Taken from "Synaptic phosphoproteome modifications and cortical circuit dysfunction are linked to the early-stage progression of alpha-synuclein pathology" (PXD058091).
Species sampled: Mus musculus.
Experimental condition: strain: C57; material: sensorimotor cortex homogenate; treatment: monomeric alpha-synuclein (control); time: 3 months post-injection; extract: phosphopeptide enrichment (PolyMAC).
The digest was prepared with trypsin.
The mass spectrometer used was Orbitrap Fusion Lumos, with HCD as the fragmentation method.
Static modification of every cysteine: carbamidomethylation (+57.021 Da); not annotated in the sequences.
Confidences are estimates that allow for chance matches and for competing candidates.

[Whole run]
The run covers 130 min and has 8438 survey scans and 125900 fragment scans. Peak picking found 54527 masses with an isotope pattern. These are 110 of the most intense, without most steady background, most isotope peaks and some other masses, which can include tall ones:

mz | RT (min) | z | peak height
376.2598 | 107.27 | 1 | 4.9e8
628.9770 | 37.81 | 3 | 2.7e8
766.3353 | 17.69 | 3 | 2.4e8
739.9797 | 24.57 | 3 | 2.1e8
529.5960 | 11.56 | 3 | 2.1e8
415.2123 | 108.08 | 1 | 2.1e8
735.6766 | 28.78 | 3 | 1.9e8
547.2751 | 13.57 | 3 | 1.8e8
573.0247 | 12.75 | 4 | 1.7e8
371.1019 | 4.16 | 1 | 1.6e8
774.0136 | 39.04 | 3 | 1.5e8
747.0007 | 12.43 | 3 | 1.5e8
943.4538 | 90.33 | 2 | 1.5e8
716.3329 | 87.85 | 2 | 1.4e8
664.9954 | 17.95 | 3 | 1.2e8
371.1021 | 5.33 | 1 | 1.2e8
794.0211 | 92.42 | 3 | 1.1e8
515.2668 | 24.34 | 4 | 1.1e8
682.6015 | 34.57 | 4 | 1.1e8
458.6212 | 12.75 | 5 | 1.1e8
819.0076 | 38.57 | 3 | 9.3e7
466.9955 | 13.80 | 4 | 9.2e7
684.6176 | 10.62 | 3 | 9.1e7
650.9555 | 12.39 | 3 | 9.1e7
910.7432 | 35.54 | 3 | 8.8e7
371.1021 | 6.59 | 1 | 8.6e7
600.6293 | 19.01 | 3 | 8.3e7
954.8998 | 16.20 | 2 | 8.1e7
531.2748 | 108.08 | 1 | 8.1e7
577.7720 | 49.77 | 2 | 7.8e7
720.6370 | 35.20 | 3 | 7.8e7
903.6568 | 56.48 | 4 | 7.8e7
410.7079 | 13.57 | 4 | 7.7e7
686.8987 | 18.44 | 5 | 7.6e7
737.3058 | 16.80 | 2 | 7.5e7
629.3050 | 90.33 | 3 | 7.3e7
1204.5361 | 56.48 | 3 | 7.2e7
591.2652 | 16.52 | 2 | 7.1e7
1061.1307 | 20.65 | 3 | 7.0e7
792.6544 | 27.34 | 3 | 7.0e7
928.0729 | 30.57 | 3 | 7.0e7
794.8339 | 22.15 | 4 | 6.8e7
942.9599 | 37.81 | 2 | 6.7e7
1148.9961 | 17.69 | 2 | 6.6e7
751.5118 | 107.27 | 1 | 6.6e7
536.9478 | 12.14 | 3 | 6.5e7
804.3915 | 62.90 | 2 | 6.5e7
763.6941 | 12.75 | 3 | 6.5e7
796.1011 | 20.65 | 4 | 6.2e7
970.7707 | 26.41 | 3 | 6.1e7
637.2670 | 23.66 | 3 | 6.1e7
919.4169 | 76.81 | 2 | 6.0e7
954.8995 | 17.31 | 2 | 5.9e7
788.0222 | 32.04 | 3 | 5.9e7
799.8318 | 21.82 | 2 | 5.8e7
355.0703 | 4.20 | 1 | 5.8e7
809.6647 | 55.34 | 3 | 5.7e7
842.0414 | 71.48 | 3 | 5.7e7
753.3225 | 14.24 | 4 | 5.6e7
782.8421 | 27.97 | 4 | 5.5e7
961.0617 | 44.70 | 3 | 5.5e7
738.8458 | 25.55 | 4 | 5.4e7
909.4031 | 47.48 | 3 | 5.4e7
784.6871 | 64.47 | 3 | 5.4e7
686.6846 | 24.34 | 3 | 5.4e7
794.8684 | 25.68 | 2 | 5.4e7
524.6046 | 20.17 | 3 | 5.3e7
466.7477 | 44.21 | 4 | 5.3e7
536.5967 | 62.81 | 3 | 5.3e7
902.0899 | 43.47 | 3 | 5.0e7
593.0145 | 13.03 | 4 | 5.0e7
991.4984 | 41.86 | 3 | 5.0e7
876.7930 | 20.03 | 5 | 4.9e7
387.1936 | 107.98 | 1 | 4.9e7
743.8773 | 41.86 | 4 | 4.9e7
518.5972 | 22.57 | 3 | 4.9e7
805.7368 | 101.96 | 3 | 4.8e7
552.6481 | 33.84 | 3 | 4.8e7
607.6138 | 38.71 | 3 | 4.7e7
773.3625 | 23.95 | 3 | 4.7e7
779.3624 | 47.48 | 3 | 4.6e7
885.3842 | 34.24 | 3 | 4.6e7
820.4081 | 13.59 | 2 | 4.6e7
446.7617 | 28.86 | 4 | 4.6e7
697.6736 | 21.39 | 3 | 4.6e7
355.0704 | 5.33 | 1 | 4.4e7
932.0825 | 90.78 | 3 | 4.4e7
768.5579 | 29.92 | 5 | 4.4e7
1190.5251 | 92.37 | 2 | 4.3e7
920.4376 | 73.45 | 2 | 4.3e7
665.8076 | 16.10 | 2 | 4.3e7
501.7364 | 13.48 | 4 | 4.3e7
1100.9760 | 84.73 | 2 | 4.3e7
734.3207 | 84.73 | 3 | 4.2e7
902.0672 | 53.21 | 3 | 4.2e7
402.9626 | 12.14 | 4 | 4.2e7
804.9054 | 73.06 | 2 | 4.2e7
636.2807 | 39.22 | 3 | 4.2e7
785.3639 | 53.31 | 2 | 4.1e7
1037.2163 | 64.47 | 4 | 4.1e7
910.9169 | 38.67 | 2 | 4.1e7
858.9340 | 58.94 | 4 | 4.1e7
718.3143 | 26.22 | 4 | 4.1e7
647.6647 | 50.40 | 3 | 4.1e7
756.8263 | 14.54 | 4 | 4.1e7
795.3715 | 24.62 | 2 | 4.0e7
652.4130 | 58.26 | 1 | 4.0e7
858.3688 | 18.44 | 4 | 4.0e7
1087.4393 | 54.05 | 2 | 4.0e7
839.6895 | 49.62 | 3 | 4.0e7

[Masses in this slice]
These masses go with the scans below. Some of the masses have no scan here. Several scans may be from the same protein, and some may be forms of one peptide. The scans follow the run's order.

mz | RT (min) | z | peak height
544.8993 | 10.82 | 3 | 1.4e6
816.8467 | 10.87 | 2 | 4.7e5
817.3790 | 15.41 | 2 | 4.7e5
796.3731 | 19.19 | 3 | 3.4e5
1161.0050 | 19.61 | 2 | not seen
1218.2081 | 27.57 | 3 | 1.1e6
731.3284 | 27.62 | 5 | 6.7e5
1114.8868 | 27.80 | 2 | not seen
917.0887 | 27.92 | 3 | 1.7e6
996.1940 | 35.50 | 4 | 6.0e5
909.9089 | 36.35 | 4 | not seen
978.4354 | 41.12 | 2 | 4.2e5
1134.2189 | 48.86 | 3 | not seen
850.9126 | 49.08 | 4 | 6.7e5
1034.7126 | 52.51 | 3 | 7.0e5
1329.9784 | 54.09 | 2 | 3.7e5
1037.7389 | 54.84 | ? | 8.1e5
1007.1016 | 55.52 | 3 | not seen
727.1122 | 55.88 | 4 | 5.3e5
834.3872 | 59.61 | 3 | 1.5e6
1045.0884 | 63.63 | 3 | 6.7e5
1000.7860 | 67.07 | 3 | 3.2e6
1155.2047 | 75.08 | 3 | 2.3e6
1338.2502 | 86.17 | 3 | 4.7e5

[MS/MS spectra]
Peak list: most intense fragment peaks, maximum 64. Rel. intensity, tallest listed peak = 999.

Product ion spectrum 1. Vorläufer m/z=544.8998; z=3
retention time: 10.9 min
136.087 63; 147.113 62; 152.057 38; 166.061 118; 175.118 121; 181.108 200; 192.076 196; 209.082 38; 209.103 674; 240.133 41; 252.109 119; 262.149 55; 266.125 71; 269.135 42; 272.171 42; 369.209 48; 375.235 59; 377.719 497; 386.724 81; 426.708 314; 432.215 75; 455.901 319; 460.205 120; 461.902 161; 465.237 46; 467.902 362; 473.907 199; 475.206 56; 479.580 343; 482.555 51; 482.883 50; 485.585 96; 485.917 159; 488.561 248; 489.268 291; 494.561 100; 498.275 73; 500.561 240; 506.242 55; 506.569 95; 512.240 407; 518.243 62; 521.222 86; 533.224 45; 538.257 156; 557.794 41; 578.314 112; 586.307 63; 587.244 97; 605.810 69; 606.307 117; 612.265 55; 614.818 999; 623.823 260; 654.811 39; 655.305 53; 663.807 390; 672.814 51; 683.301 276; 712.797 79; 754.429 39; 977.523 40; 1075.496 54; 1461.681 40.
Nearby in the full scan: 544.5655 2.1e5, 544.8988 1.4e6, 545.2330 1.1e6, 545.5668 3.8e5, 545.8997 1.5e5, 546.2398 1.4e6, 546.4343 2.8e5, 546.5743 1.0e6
Assignments: 175.12 is y1 | 262.15 is y2 | 375.24 is y3 | 426.71 is y7^2 | 587.24 is y10^2 | 712.80 is y13^2 | 521.22 is y14^3 | 209.10 is b2 | 266.13 is b3 | 460.21 is b5 | 754.43 is y7-H3PO4 | 377.72 is y7-H3PO4^2 | 1075.50 is y10-H3PO4 | 538.26 is y10-H3PO4^2 | 663.81 is y13-H3PO4^2 | 683.30 is b8-H3PO4 | 181.11 is a2 | 512.24 is precursor-H3PO4^3 | 252.11 is int HGG
Candidate: AHGGHPGS(+79.97)PRGS(+79.97)LSR - 98%

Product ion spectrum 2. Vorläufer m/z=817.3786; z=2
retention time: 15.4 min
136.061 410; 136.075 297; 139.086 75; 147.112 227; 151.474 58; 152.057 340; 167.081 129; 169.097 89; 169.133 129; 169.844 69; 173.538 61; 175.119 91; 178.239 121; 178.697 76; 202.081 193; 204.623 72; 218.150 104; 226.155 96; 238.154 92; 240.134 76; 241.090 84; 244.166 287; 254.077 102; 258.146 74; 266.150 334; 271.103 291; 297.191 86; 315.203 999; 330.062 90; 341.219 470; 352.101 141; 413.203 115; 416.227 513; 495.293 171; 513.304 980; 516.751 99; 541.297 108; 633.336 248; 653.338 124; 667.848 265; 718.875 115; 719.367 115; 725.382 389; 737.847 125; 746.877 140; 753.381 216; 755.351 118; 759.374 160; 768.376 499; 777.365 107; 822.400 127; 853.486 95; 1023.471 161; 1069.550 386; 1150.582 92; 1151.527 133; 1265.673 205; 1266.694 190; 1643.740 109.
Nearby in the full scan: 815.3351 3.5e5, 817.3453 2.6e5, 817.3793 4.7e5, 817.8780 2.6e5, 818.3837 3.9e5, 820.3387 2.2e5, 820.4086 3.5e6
Assignments: 147.11 is y1 | 218.15 is y2 | 315.20 is y3 | 513.30 is y5 | 725.38 is y7 | 853.49 is y8 | 1069.55 is y10 | 1265.67 is y12 | 633.34 is y12^2 | 202.08 is b2 | 297.19 is y3-H2O | 495.29 is y5-H2O | 667.85 is y13-H3PO4^2 | 271.10 is b3-H3PO4 | 1023.47 is b10-H3PO4 | 169.10 is int PA | 226.16 is int KP | 240.13 is int EK-H2O | 258.15 is int EK | 413.20 is int PVSE | 541.30 is int PVSEK
Candidate: SNS(+79.97)PVSEKPDPTPAK - 99%

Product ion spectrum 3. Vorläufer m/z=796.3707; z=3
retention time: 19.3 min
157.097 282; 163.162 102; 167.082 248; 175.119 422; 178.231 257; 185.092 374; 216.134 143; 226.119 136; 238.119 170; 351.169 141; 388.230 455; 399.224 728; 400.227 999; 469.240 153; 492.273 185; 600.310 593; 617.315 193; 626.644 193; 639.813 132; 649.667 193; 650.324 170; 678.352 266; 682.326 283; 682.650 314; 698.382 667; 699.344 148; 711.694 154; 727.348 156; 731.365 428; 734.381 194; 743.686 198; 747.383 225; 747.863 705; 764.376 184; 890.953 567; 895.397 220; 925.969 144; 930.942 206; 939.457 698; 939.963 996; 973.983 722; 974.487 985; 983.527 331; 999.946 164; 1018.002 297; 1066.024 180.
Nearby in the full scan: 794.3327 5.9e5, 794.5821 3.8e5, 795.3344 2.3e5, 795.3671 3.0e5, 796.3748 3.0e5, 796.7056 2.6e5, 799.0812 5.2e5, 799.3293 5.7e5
Assignments: 175.12 is y1 | 388.23 is y3 | 600.31 is y5 | 983.53 is y9 | 492.27 is y9^2 | 734.38 is y13^2 | 890.95 is y16^2 | 743.69 is y20^3 | 973.98 is y18-H3PO4^2 | 1066.02 is y20-H3PO4^2 | 238.12 is b3-H2O | 974.49 is y18-H3PO4^2 iso1
Candidate: ASPSPS(+79.97)PSEARQEPASKPDVNR - 85%

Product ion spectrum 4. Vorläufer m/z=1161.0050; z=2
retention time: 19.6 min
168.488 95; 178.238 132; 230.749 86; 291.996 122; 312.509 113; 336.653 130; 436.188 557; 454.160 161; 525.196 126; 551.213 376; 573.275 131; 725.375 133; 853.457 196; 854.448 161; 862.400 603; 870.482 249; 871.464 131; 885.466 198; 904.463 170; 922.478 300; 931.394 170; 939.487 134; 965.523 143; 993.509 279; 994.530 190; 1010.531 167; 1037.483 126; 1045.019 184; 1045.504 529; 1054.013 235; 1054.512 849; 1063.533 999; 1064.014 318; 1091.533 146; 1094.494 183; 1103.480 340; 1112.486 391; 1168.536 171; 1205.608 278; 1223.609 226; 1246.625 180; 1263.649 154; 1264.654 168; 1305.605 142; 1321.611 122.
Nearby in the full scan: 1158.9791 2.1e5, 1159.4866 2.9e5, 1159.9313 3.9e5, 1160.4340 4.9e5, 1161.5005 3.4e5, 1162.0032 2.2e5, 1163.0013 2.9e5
Assignments: 436.19 is y3 | 551.21 is y4 | 862.40 is y7 | 870.48 is b7 | 1037.48 is b8 | 853.46 is b7-NH3
Candidate: QQEVTRKS(+79.97)APSS(+79.97)PTLDCEK - 50%; else QQEVTRKS(+79.97)APS(+79.97)SPTLDCEK - 25%; else QQEVTRKSAPS(+79.97)S(+79.97)PTLDCEK - 10%
These differ only in where the modification sits.

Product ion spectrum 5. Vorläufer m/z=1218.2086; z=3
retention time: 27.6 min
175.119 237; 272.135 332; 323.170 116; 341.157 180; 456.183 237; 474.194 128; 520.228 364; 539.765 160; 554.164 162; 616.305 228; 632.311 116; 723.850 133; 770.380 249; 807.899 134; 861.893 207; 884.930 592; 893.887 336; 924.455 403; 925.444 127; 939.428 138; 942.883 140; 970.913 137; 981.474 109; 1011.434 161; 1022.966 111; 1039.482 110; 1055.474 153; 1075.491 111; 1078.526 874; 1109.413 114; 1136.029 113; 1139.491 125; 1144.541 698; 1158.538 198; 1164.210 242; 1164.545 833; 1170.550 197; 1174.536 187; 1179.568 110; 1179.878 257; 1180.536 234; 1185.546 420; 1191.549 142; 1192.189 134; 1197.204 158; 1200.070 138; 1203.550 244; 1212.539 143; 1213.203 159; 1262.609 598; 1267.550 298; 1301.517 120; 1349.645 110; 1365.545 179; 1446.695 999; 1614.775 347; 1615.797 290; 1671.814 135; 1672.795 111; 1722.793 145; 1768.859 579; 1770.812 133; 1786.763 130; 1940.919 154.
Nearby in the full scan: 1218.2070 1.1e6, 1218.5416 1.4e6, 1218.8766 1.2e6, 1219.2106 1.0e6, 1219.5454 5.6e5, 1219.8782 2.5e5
Assignments: 175.12 is y1 | 616.31 is y6 | 770.38 is y8 | 924.46 is y10 | 981.47 is y11 | 1078.53 is y12 | 539.77 is y12^2 | 1262.61 is y14 | 1349.65 is y15 | 1446.70 is y16 | 723.85 is y16^2 | 1614.78 is y18 | 807.90 is y18^2 | 1671.81 is y19 | 1768.86 is y20 | 884.93 is y20^2 | 1144.54 is y26^2 | 272.14 is b2 | 554.16 is b4 | 1109.41 is b9 | 1365.55 is b11 | 942.88 is b17^2 | 1136.03 is y26-NH3^2 | 1200.07 is y27-NH3^2 | 341.16 is b3-H3PO4 | 456.18 is b4-H3PO4 | 1011.43 is b9-H3PO4 | 1139.49 is b10-H3PO4 | 1267.55 is b11-H3PO4 | 1786.76 is b17-H3PO4 | 893.89 is b17-H3PO4^2 | 970.91 is b19-H3PO4^2 | 1185.55 is precursor-H3PO4^3 | 1212.54 is precursor-NH3^3 | 323.17 is int PGPA | 520.23 is int PGGHGN
Candidate: RDS(+79.97)DM(+15.99)ASHIQQPGGHGNPGPAPSPSPGPGPGPGASER - 55%; else RDSDM(+15.99)AS(+79.97)HIQQPGGHGNPGPAPSPSPGPGPGPGASER - 40%
These differ only in where the modification sits.

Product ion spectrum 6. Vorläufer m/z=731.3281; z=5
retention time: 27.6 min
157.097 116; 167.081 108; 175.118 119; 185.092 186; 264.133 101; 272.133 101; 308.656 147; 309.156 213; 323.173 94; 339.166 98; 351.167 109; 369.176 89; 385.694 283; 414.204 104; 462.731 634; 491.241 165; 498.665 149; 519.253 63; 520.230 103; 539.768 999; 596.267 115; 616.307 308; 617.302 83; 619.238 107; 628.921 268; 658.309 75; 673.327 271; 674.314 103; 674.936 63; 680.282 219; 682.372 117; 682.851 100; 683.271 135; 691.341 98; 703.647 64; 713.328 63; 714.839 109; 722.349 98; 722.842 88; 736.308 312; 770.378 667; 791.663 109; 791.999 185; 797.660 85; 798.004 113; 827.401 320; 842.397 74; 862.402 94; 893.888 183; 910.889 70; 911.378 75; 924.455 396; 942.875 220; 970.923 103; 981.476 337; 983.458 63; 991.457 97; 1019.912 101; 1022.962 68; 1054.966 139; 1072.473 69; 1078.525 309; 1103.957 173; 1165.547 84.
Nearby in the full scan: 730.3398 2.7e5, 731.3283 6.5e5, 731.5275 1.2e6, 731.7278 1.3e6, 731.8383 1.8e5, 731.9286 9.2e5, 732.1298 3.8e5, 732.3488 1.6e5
Assignments: 175.12 is y1 | 519.25 is y5 | 616.31 is y6 | 308.66 is y6^2 | 673.33 is y7 | 770.38 is y8 | 385.69 is y8^2 | 827.40 is y9 | 414.20 is y9^2 | 924.46 is y10 | 462.73 is y10^2 | 981.48 is y11 | 491.24 is y11^2 | 1078.53 is y12 | 539.77 is y12^2 | 272.13 is b2 | 498.67 is b8^2 | 619.24 is b10^2 | 683.27 is b11^2 | 942.88 is b17^2 | 628.92 is b17^3 | 1019.91 is b19^2 | 680.28 is b19^3 | 1103.96 is b21^2 | 736.31 is b21^3 | 893.89 is b17-H3PO4^2 | 970.92 is b19-H3PO4^2 | 1054.97 is b21-H3PO4^2 | 157.10 is int PS-CO | 167.08 is int PS-H2O | 185.09 is int PS | 309.16 is int PGPG | 323.17 is int PGPA | 339.17 is int PSPG | 369.18 is int PSPS | 520.23 is int PGGHGN
Candidate: RDSDM(+15.99)AS(+79.97)HIQQPGGHGNPGPAPSPSPGPGPGPGASER - 50%; else RDS(+79.97)DM(+15.99)ASHIQQPGGHGNPGPAPSPSPGPGPGPGASER - 50%
These differ only in where the modification sits.

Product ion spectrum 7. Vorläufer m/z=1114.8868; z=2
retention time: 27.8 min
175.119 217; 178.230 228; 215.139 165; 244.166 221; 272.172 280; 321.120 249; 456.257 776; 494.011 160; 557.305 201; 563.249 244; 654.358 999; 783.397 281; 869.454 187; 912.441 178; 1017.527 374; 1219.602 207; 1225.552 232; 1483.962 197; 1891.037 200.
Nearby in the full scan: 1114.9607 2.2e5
Assignments: 175.12 is y1 | 272.17 is y2 | 456.26 is y4 | 557.31 is y5 | 654.36 is y6 | 783.40 is y7 | 912.44 is y8 | 215.14 is a2
Candidate: ELES(+79.97)GT(+79.97)EES(+79.97)DEEPTPSPR - 80%

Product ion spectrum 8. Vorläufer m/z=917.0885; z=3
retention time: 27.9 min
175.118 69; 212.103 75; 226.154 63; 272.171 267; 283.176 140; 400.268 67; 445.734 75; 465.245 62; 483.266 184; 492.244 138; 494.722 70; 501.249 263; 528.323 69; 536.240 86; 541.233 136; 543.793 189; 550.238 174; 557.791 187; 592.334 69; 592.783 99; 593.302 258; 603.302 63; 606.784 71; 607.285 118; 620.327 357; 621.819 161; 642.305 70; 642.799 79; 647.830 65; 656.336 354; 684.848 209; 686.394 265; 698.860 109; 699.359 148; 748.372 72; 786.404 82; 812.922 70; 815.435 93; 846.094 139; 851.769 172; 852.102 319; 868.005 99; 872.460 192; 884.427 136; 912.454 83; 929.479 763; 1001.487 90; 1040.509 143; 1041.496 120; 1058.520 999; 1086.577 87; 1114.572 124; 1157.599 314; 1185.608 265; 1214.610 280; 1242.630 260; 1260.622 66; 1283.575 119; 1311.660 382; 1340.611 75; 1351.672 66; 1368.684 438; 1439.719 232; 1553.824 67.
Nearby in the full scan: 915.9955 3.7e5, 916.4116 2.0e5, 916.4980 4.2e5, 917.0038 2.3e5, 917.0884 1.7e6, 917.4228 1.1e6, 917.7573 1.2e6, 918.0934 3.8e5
Assignments: 175.12 is y1 | 272.17 is y2 | 400.27 is y3 | 528.32 is y4 | 686.39 is y6 | 815.44 is y7 | 872.46 is y8 | 929.48 is y9 | 465.25 is y9^2 | 1058.52 is y10 | 1157.60 is y11 | 1214.61 is y12 | 1311.66 is y13 | 656.34 is y13^2 | 1368.68 is y14 | 684.85 is y14^2 | 1439.72 is y15 | 912.45 is y9-NH3 | 1040.51 is y10-H2O | 1041.50 is y10-NH3 | 647.83 is y13-NH3^2 | 1351.67 is y14-NH3 | 483.27 is b5-H3PO4 | 620.33 is b6-H3PO4 | 550.24 is b10-H3PO4^2 | 606.78 is b11-H3PO4^2 | 1283.58 is b12-H3PO4 | 642.31 is b12-H3PO4^2 | 1340.61 is b13-H3PO4 | 884.43 is precursor-H3PO4^3 | 212.10 is int GPG | 226.15 is int KP
Candidate: GSLS(+79.97)RHPSS(+79.97)QLAGPGVEGGEGTQKPR - 30%; else GSLS(+79.97)RHPS(+79.97)SQLAGPGVEGGEGTQKPR - 25%; else GS(+79.97)LSRHPSS(+79.97)QLAGPGVEGGEGTQKPR - 25%; else GS(+79.97)LSRHPS(+79.97)SQLAGPGVEGGEGTQKPR - 20%
These differ only in where the modification sits.

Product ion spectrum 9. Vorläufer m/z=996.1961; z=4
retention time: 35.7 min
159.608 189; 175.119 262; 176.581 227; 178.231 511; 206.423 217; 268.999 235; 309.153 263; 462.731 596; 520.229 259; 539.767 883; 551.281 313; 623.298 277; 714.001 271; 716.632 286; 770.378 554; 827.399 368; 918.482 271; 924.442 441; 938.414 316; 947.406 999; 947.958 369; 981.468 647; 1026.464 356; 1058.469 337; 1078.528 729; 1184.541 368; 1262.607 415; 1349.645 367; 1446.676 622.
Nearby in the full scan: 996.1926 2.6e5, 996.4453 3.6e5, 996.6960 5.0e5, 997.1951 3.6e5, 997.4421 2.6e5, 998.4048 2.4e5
Assignments: 175.12 is y1 | 770.38 is y8 | 827.40 is y9 | 924.44 is y10 | 462.73 is y10^2 | 981.47 is y11 | 1078.53 is y12 | 539.77 is y12^2 | 1262.61 is y14 | 1184.54 is y26^2 | 623.30 is y14-NH3^2 | 1058.47 is b19-H2O^2 | 309.15 is int PGPG | 520.23 is int PGGHGN
Candidate: (+42.01)-M(+15.99)RRDSDMASHIQQPGGHGNPGPAPS(+79.97)PSPGPGPGPGASER - 20%; else (+42.01)-M(+15.99)RRDS(+79.97)DMASHIQQPGGHGNPGPAPSPSPGPGPGPGASER - 15%; else (+42.01)-M(+15.99)RRDSDMAS(+79.97)HIQQPGGHGNPGPAPSPSPGPGPGPGASER - 10%; else (+42.01)-MRRDS(+79.97)DM(+15.99)ASHIQQPGGHGNPGPAPSPSPGPGPGPGASER - 10%
These differ only in where the modification sits.

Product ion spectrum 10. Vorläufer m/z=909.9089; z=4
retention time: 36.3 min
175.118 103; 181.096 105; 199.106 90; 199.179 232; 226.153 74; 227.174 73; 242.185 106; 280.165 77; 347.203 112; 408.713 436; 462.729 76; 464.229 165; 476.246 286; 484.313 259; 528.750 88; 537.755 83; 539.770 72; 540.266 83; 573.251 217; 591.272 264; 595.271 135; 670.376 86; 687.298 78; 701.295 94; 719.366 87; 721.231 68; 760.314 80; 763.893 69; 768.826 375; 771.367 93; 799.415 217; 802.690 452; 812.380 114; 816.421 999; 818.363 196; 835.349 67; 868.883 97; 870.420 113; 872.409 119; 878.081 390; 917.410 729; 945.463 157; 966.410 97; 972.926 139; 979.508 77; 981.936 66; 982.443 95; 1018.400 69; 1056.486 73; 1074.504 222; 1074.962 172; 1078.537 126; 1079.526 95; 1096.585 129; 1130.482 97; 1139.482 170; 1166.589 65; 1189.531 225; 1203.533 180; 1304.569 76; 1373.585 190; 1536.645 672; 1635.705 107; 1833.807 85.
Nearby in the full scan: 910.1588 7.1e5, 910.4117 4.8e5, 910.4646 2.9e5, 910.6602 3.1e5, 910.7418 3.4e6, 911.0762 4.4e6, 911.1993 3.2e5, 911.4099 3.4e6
Assignments: 175.12 is y1 | 462.73 is y10^2 | 1078.54 is y12 | 539.77 is y12^2 | 540.27 is y12^2 iso1
Candidate: RDSDMAS(+79.97)HIQQPGGHGNPGPAPSPSPGPGPGPGASER - 20%; else RDS(+79.97)DMASHIQQPGGHGNPGPAPSPSPGPGPGPGASER - 15%; else AVYKEAY(+79.97)PVDILEDDAEGYQAAAEAYYEMLR - 5%; else RDSDMASHIQQPGGHGNPGPAPS(+79.97)PSPGPGPGPGASER - 5%

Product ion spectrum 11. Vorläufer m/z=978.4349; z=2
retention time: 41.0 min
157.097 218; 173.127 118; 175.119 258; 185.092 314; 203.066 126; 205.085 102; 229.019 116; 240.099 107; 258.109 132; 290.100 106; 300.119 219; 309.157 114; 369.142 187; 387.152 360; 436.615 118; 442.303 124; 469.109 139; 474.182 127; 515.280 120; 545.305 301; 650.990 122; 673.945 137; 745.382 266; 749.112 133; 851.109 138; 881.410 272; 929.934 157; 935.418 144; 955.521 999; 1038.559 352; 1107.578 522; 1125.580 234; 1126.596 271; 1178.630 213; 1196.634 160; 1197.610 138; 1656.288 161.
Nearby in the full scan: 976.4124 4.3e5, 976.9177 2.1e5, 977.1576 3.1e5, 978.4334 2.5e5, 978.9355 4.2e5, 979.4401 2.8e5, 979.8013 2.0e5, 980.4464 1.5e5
Assignments: 175.12 is y1 | 545.31 is y4 | 745.38 is y6 | 955.52 is y8 | 185.09 is b2 | 387.15 is b4 | 474.18 is b5 | 1038.56 is y9-H3PO4 | 1125.58 is y10-H3PO4 | 1196.63 is y11-H3PO4 | 369.14 is b4-H2O | 157.10 is a2 | 203.07 is int SD | 240.10 is int EQ-H2O | 258.11 is int EQ | 290.10 is int SDS | 300.12 is int PSD
Candidate: SPSDSSTAST(+79.97)PIAEQIER - 95%

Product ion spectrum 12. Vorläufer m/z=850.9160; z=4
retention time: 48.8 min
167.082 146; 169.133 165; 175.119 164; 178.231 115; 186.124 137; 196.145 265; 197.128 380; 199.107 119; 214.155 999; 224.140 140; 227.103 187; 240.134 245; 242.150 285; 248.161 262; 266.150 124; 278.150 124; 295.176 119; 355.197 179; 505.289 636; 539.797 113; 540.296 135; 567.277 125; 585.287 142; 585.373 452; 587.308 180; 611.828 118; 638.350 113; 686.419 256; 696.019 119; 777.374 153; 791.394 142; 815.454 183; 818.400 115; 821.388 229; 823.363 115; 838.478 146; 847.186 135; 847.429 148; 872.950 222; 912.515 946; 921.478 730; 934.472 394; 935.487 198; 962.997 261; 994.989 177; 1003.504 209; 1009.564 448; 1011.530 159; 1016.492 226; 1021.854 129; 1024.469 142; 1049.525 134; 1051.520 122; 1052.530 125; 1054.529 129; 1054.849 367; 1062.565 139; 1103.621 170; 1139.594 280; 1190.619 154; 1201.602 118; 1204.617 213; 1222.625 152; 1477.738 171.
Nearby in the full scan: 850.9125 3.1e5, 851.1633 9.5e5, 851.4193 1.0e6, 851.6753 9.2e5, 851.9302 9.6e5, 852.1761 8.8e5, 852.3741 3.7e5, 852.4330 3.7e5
Assignments: 175.12 is y1 | 585.37 is y5 | 686.42 is y6 | 815.45 is y7 | 912.52 is y8 | 1009.56 is y9 | 505.29 is y9^2 | 197.13 is b2 | 1016.49 is b9 | 1201.60 is b11 | 186.12 is y3-H2O^2 | 539.80 is y10-H3PO4^2 | 1051.52 is y21-H3PO4^2 | 266.15 is b3-H3PO4 | 1103.62 is b11-H3PO4 | 169.13 is a2 | 242.15 is int AIG | 567.28 is int PPPSST | 540.30 is y10-H3PO4^2 iso1
Candidate: VPS(+79.97)PKQDAIGKPPPSSTSAGNQS(+79.97)PPETPVLTR - 75%

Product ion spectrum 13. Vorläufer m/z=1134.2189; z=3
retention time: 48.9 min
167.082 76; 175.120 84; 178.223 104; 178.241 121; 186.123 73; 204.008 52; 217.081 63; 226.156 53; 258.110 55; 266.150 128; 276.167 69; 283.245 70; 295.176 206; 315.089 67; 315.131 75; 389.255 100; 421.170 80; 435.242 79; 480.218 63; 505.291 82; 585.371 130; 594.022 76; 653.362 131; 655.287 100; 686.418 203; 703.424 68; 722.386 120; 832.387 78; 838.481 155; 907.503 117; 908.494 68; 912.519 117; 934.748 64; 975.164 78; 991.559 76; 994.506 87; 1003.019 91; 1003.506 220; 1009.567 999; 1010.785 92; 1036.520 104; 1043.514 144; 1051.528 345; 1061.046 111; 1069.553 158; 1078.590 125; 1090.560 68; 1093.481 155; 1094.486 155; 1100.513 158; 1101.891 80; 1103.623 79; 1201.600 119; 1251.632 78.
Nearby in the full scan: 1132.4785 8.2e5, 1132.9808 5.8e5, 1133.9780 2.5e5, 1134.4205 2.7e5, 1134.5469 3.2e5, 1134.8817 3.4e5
Assignments: 175.12 is y1 | 276.17 is y2 | 389.26 is y3 | 585.37 is y5 | 686.42 is y6 | 912.52 is y8 | 1009.57 is y9 | 505.29 is y9^2 | 1100.51 is y21^2 | 1201.60 is b11 | 186.12 is y3-H2O^2 | 991.56 is y9-H2O | 1078.59 is y10-H3PO4 | 1003.02 is y20-H3PO4^2 | 1051.53 is y21-H3PO4^2 | 266.15 is b3-H3PO4 | 1103.62 is b11-H3PO4 | 226.16 is int PK | 315.13 is int QDA | 653.36 is int PKQDAI
Candidate: VPS(+79.97)PKQDAIGKPPPSSTSAGNQS(+79.97)PPETPVLTR - 85%

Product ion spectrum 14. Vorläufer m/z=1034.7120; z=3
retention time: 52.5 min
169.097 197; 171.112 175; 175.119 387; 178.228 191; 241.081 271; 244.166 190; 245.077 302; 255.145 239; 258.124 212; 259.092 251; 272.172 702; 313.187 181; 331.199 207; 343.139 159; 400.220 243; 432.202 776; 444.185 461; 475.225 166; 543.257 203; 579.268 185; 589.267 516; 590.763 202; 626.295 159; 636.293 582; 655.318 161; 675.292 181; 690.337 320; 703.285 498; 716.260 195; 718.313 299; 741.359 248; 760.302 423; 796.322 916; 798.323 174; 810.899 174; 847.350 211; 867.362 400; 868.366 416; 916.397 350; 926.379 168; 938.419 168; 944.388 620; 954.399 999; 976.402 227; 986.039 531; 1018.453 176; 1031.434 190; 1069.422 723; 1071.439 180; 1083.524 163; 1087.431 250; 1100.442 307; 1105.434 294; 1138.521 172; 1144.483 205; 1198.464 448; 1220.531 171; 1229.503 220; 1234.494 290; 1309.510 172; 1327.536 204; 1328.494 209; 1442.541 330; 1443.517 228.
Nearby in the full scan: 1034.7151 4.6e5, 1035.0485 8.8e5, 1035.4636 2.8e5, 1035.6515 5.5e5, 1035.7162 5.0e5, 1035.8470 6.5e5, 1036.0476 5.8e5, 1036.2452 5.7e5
Assignments: 175.12 is y1 | 272.17 is y2 | 432.20 is y3 | 579.27 is y4 | 636.29 is y5 | 796.32 is y6 | 867.36 is y7 | 954.40 is y8 | 1069.42 is y9 | 1198.46 is y10 | 1442.54 is y12 | 444.19 is b4 | 543.26 is b5 | 703.29 is b6 | 760.30 is b7 | 944.39 is b9 | 1031.43 is b10 | 255.15 is y2-NH3 | 1309.51 is y11-H2O | 343.14 is b6-H2O^2 | 926.38 is b9-H2O | 1100.44 is b11-H3PO4 | 675.29 is a6 | 916.40 is a9 | 241.08 is int EE-H2O | 245.08 is int ED | 259.09 is int EE | 868.37 is y7 iso1
Candidate: DGDRVCGPSSS(+79.97)FGEEDEEDSACGFCPR - 70%; else DGDRVCGPSS(+79.97)SFGEEDEEDSACGFCPR - 25%
These differ only in where the modification sits.

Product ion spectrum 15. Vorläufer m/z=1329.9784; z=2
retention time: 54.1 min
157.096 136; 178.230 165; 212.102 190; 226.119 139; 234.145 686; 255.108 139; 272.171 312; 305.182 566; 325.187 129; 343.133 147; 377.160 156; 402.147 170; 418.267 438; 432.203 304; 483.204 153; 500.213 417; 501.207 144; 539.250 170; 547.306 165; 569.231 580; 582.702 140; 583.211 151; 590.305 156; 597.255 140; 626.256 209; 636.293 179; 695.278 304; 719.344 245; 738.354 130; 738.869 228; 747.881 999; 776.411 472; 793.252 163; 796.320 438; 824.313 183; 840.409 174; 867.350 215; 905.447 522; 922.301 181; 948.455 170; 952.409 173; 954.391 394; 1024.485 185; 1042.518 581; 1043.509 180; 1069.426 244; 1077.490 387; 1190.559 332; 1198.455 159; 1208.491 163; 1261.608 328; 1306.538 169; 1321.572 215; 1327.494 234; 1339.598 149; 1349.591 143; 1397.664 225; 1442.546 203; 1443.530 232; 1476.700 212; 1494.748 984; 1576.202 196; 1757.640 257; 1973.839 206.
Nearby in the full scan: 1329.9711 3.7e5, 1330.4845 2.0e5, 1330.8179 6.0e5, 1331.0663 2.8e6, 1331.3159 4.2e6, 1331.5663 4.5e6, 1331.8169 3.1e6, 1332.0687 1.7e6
Assignments: 272.17 is y2 | 432.20 is y3 | 636.29 is y5 | 796.32 is y6 | 867.35 is y7 | 954.39 is y8 | 1069.43 is y9 | 1198.46 is y10 | 1327.49 is y11 | 1442.55 is y12 | 1757.64 is y15 | 501.21 is b5 | 483.20 is b5-H2O
Candidate: VCGPSSS(+79.97)FGEEDEEDSACGFCPR - 45%; else VCGPSS(+79.97)SFGEEDEEDSACGFCPR - 35%; else VCGPS(+79.97)SSFGEEDEEDSACGFCPR - 15%
These differ only in where the modification sits.

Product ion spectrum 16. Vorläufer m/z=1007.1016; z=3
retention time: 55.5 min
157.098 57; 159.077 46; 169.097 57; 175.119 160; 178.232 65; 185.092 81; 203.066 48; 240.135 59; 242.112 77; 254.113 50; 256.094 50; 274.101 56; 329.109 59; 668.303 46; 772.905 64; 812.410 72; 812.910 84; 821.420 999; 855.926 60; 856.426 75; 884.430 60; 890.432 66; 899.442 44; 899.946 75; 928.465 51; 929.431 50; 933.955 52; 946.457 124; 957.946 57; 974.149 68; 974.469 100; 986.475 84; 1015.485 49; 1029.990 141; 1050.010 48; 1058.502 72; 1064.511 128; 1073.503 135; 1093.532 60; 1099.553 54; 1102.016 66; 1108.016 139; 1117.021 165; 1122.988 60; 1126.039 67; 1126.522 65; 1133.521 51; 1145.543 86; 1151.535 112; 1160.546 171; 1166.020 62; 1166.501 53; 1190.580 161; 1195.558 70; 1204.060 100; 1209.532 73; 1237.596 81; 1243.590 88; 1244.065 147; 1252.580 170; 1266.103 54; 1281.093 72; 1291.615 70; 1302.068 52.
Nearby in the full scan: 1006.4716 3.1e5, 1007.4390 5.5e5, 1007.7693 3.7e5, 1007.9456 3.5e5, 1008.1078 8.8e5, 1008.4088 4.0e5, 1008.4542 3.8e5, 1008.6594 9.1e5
Assignments: 175.12 is y1 | 946.46 is y7 | 1093.53 is y8 | 1190.58 is y9 | 1291.62 is y10 | 772.91 is y12^2 | 821.42 is y13^2 | 1166.02 is y20^2 | 1209.53 is y21^2 | 159.08 is b2 | 274.10 is b3 | 929.43 is y7-NH3 | 812.41 is y13-H2O^2 | 812.91 is y13-NH3^2 | 855.93 is y14-H3PO4^2 | 899.44 is y15-H3PO4^2 | 986.48 is y17-H3PO4^2 | 1029.99 is y18-H3PO4^2 | 1073.50 is y19-H3PO4^2 | 1117.02 is y20-H3PO4^2 | 1160.55 is y21-H3PO4^2 | 1204.06 is y22-H3PO4^2 | 1252.58 is y23-H3PO4^2 | 1281.09 is y24-H3PO4^2 | 256.09 is b3-H2O | 157.10 is int PS-CO | 185.09 is int PS | 203.07 is int SD | 242.11 is int SGP | 856.43 is y14-H3PO4^2 iso1 | 899.95 is y15-H3PO4^2 iso1
Candidate: ASDSGPSSSSSSSSS(+79.97)PPRTPFPYITCHR - 95%

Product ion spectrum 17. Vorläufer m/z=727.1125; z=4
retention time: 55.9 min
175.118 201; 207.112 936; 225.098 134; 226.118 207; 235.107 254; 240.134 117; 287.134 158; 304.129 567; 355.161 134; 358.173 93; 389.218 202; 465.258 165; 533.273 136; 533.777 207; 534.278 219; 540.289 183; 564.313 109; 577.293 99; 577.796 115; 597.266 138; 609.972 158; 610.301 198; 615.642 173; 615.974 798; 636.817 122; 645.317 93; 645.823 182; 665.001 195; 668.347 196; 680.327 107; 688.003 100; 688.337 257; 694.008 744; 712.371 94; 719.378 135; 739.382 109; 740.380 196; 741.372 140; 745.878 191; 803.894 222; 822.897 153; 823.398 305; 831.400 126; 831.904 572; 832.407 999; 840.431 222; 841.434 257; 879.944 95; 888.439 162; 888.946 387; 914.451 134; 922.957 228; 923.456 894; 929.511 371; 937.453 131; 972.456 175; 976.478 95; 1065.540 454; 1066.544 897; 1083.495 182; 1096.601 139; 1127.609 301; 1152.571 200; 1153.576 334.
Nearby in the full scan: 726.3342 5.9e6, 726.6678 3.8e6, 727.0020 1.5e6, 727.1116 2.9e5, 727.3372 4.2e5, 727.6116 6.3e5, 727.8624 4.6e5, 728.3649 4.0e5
Assignments: 719.38 is y6 | 929.51 is y8 | 465.26 is y8^2 | 1127.61 is y10 | 564.31 is y10^2 | 712.37 is y13^2 | 287.13 is b3 | 358.17 is b4 | 741.37 is b16-H3PO4^2
Candidate: TGQAGSLSGSPKPFS(+79.97)PQAPTPIMTKPDK - 30%; else TGQAGSLSGS(+79.97)PKPFSPQAPTPIMTKPDK - 30%; else TGQAGS(+79.97)LSGSPKPFSPQAPTPIMTKPDK - 15%; else TGQAGSLS(+79.97)GSPKPFSPQAPTPIMTKPDK - 15%
These differ only in where the modification sits.

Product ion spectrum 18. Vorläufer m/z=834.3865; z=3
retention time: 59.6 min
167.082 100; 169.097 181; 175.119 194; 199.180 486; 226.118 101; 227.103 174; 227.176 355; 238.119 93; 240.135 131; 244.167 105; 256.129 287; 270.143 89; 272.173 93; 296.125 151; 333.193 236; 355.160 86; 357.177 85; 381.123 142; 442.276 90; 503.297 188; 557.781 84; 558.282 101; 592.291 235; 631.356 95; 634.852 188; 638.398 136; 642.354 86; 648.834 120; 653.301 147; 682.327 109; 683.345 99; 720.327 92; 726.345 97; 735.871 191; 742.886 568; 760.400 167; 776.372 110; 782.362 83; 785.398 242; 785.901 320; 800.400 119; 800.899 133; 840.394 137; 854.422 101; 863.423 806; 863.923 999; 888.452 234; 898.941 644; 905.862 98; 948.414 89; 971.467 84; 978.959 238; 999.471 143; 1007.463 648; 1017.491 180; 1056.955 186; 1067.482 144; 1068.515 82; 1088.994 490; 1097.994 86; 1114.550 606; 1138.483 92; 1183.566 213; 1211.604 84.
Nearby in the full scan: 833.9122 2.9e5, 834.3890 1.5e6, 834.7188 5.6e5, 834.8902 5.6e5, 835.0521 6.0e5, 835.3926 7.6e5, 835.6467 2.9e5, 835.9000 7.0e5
Assignments: 175.12 is y1 | 442.28 is y4 | 638.40 is y6 | 634.85 is y12^2 | 742.89 is y14^2 | 800.40 is y15^2 | 227.18 is b2 | 863.42 is y17-H3PO4^2 | 898.94 is y18-H3PO4^2 | 978.96 is y19-H3PO4^2 | 1007.46 is y20-H3PO4^2 | 1088.99 is y21-H3PO4^2 | 199.18 is a2 | 381.12 is int YGC | 800.90 is y15^2 iso1 | 863.92 is y17-H3PO4^2 iso1
Candidate: LLYGCAGS(+79.97)DSECSAVGRPVPLGR - 99%

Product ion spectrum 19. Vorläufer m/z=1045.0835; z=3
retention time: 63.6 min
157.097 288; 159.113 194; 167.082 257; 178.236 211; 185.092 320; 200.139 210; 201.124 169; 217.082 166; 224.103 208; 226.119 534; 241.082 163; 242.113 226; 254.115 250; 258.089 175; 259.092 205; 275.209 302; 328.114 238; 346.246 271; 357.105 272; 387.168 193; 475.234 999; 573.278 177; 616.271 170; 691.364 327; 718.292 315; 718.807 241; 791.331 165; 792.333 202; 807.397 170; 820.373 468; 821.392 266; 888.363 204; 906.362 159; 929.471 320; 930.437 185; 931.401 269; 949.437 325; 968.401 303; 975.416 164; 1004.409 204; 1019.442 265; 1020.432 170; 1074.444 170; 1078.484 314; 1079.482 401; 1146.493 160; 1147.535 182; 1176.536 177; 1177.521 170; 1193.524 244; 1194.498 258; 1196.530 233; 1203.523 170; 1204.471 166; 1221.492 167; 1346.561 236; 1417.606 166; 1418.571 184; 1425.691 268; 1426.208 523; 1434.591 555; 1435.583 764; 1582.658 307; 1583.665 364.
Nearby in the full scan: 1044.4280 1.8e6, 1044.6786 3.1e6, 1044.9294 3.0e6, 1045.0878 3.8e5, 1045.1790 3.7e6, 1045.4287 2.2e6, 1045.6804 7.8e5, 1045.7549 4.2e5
Assignments: 475.23 is y4 | 1019.44 is y9 | 200.14 is y2-H2O | 201.12 is y2-NH3 | 931.40 is y8-NH3
Candidate: EGT(+79.97)QASEGYFSQSQEEEFAQSEEPCAK - 20%; else EGTQAS(+79.97)EGYFSQSQEEEFAQSEEPCAK - 15%; else EGTQASEGY(+79.97)FSQSQEEEFAQSEEPCAK - 15%
These differ only in where the modification sits.

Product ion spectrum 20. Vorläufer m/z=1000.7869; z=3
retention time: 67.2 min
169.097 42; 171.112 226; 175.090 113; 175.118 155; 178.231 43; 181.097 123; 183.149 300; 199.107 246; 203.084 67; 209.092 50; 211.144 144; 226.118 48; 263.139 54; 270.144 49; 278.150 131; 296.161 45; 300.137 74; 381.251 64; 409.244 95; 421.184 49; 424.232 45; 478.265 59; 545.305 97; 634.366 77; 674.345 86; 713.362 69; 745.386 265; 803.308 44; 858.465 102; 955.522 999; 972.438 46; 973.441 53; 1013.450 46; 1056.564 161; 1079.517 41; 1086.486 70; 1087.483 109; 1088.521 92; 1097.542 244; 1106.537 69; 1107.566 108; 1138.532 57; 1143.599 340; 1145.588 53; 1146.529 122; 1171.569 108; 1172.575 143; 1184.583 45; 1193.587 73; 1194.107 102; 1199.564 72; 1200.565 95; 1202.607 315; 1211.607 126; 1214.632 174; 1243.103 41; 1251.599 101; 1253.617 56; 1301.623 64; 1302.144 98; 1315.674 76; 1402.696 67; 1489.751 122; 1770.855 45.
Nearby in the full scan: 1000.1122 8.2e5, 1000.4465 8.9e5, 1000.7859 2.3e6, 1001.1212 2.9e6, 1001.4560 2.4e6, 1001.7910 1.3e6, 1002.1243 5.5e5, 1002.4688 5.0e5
Assignments: 175.12 is y1 | 545.31 is y4 | 674.35 is y5 | 745.39 is y6 | 858.47 is y7 | 955.52 is y8 | 478.27 is y8^2 | 1056.56 is y9 | 1143.60 is y10 | 1214.63 is y11 | 1315.67 is y12 | 1402.70 is y13 | 1489.75 is y14 | 203.08 is b2 | 300.14 is b3 | 1770.86 is y17-H2O | 1106.54 is y21-H3PO4^2 | 1146.53 is y21-H2O^2 | 1211.61 is y23-H3PO4^2 | 1251.60 is y23-H2O^2 | 175.09 is a2 | 169.10 is int AP | 171.11 is int PT-CO | 181.10 is int PT-H2O | 183.15 is int PI-CO | 199.11 is int PT | 211.14 is int PI | 409.24 is int PIPT
Candidate: MAPT(+79.97)PIPTRS(+79.97)PSDSSTASTPIAEQIER - 35%; else MAPTPIPTRS(+79.97)PS(+79.97)DSSTASTPIAEQIER - 20%; else MAPTPIPT(+79.97)RS(+79.97)PSDSSTASTPIAEQIER - 10%; else MAPT(+79.97)PIPTRSPS(+79.97)DSSTASTPIAEQIER - 10%
These differ only in where the modification sits.

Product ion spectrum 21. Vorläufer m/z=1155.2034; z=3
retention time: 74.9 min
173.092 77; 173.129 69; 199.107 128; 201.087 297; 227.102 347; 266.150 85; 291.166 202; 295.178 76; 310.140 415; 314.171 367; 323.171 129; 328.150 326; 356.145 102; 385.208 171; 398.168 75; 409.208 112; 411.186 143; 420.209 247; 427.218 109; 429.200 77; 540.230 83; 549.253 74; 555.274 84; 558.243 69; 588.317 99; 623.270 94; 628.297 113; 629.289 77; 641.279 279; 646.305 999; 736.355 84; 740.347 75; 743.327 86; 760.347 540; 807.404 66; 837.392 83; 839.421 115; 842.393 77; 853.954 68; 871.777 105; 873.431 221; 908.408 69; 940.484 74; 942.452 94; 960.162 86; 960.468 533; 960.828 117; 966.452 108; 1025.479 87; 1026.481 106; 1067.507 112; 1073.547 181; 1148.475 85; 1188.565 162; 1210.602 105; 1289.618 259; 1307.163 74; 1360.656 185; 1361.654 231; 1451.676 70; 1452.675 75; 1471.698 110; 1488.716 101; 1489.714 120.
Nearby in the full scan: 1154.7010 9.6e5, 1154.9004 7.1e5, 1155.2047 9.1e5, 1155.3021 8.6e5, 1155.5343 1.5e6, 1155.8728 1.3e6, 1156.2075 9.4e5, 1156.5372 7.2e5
Assignments: 291.17 is y3 | 420.21 is y4 | 549.25 is y5 | 646.31 is y6 | 760.35 is y7 | 873.43 is y8 | 960.47 is y9 | 1073.55 is y10 | 1188.57 is y11 | 1289.62 is y12 | 1360.66 is y13 | 1488.72 is y14 | 201.09 is b2 | 314.17 is b3 | 385.21 is b4 | 628.30 is y6-H2O | 743.33 is y7-NH3 | 1471.70 is y14-NH3 | 736.36 is y14-NH3^2 | 1025.48 is b10-H2O | 173.09 is a2 | 199.11 is int TP | 227.10 is int PE | 310.14 is int PET-H2O | 328.15 is int PET | 356.15 is int PEE | 427.22 is int ETPV | 429.20 is int PETT | 555.27 is int PETVQ | 558.24 is int PETTE | 1026.48 is b10-H2O iso1 | 1361.65 is y13 iso1 | 1489.71 is y14 iso1
Candidate: AELAPETTETPVET(+79.97)PETVQATDLSLNPEEGSK - 25%; else AELAPETTET(+79.97)PVETPETVQATDLSLNPEEGSK - 25%; else AELAPET(+79.97)TETPVETPETVQATDLSLNPEEGSK - 20%; else AELAPETT(+79.97)ETPVETPETVQATDLSLNPEEGSK - 20%
These differ only in where the modification sits.

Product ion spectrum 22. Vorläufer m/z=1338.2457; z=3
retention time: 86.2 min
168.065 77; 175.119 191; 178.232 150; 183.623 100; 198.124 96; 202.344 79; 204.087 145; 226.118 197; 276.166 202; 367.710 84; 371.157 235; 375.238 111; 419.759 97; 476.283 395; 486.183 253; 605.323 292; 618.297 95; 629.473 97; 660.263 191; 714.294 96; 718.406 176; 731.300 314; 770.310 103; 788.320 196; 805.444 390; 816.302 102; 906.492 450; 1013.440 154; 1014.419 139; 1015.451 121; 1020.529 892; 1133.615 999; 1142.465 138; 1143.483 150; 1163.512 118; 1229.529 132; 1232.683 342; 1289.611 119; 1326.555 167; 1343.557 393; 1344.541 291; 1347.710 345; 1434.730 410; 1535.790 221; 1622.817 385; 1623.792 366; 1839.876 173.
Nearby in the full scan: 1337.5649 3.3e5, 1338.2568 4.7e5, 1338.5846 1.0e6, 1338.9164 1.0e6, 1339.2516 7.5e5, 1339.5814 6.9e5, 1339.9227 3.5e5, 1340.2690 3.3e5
Assignments: 175.12 is y1 | 276.17 is y2 | 375.24 is y3 | 476.28 is y4 | 605.32 is y5 | 718.41 is y6 | 805.44 is y7 | 906.49 is y8 | 1020.53 is y9 | 1133.62 is y10 | 1232.68 is y11 | 1347.71 is y12 | 1434.73 is y13 | 1535.79 is y14 | 1622.82 is y15 | 198.12 is b2-H3PO4 | 660.26 is b6-H3PO4 | 731.30 is b7-H3PO4 | 788.32 is b8-H3PO4 | 1013.44 is b10-H3PO4 | 1142.47 is b11-H3PO4 | 1343.56 is b13-H3PO4 | 226.12 is int PQ | 371.16 is int PSAD | 486.18 is int PSADD
Candidate: KS(+79.97)MSEDAGPQESNPSADDFTSESTSDVLNTSLETVTR - 60%; else KSMS(+79.97)EDAGPQESNPSADDFTSESTSDVLNTSLETVTR - 35%
These differ only in where the modification sits.

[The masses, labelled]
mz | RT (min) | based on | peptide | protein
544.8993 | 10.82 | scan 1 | AHGGHPGS(+79.97)PRGS(+79.97)LSR | Prrt2
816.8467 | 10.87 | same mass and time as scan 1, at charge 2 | AHGGHPGS(+79.97)PRGS(+79.97)LSR | Prrt2
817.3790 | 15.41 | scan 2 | SNS(+79.97)PVSEKPDPTPAK | Zmynd8
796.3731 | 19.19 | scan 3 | ASPSPS(+79.97)PSEARQEPASKPDVNR | Prrt2
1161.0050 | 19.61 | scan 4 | QQEVTRKS(+79.97)APSS(+79.97)PTLDCEK (only a guess) | Ndel1, if the peptide is right
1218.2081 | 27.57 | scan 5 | RDS(+79.97)DM(+15.99)ASHIQQPGGHGNPGPAPSPSPGPGPGPGASER (site uncertain) | Slc7a10
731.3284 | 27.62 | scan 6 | RDSDM(+15.99)AS(+79.97)HIQQPGGHGNPGPAPSPSPGPGPGPGASER (site uncertain) | Slc7a10
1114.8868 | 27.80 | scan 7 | ELES(+79.97)GT(+79.97)EES(+79.97)DEEPTPSPR (uncertain) | Map3k4, if the peptide is right
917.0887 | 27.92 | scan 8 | GSLS(+79.97)RHPSS(+79.97)QLAGPGVEGGEGTQKPR (site uncertain) | Prrt2
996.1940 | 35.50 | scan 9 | (+42.01)-M(+15.99)RRDSDMASHIQQPGGHGNPGPAPS(+79.97)PSPGPGPGPGASER (only a guess) | Slc7a10, if the peptide is right
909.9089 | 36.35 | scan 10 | RDSDMAS(+79.97)HIQQPGGHGNPGPAPSPSPGPGPGPGASER (only a guess) | Slc7a10, if the peptide is right
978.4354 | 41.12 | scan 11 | SPSDSSTAST(+79.97)PIAEQIER | Dbn1
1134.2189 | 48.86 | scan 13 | VPS(+79.97)PKQDAIGKPPPSSTSAGNQS(+79.97)PPETPVLTR | Zmynd8
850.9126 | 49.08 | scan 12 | VPS(+79.97)PKQDAIGKPPPSSTSAGNQS(+79.97)PPETPVLTR (uncertain) | Zmynd8, if the peptide is right
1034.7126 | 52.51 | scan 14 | DGDRVCGPSSS(+79.97)FGEEDEEDSACGFCPR (site uncertain) | Ddhd1
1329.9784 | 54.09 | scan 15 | VCGPSSS(+79.97)FGEEDEEDSACGFCPR (site uncertain) | Ddhd1
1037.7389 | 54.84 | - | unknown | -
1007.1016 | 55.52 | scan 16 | ASDSGPSSSSSSSSS(+79.97)PPRTPFPYITCHR | Dbn1
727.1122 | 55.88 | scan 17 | TGQAGSLSGSPKPFS(+79.97)PQAPTPIMTKPDK (site uncertain) | Zmynd8
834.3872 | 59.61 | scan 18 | LLYGCAGS(+79.97)DSECSAVGRPVPLGR | Dact3
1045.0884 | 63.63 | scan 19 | EGT(+79.97)QASEGYFSQSQEEEFAQSEEPCAK (only a guess) | Dbn1, if the peptide is right
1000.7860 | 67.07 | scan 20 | MAPT(+79.97)PIPTRS(+79.97)PSDSSTASTPIAEQIER (only a guess) | Dbn1, if the peptide is right
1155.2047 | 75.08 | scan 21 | AELAPETTETPVET(+79.97)PETVQATDLSLNPEEGSK (site uncertain) | Prrt2
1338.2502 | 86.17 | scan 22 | KS(+79.97)MSEDAGPQESNPSADDFTSESTSDVLNTSLETVTR (site uncertain) | Avl9

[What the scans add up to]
- Scans 1, 3, 8 and 21: 4 peptides of Proline-rich transmembrane protein 2 (Prrt2, E9PUL5). These scans cover residues 65-118 and 237-272 of its 346 residues.
- Scans 2, 13 and 17: 3 peptides of Protein kinase C binding protein 1 (Zmynd8, Q80Y82). These scans cover residues 505-532, 676-690 and 761-792 of its 1255 residues. Scan 12 may belong here too.
- Scans 11 and 16: 2 peptides of Drebrin (Dbn1, Q9QXS6). These scans cover residues 330-357 and 385-402 of its 706 residues. Scans 19 and 20 may belong here too.
- Scans 14 and 15: 2 peptides of DDHD domain containing 1 (Ddhd1, F8WIJ5). These scans cover residues 198-224 of its 918 residues.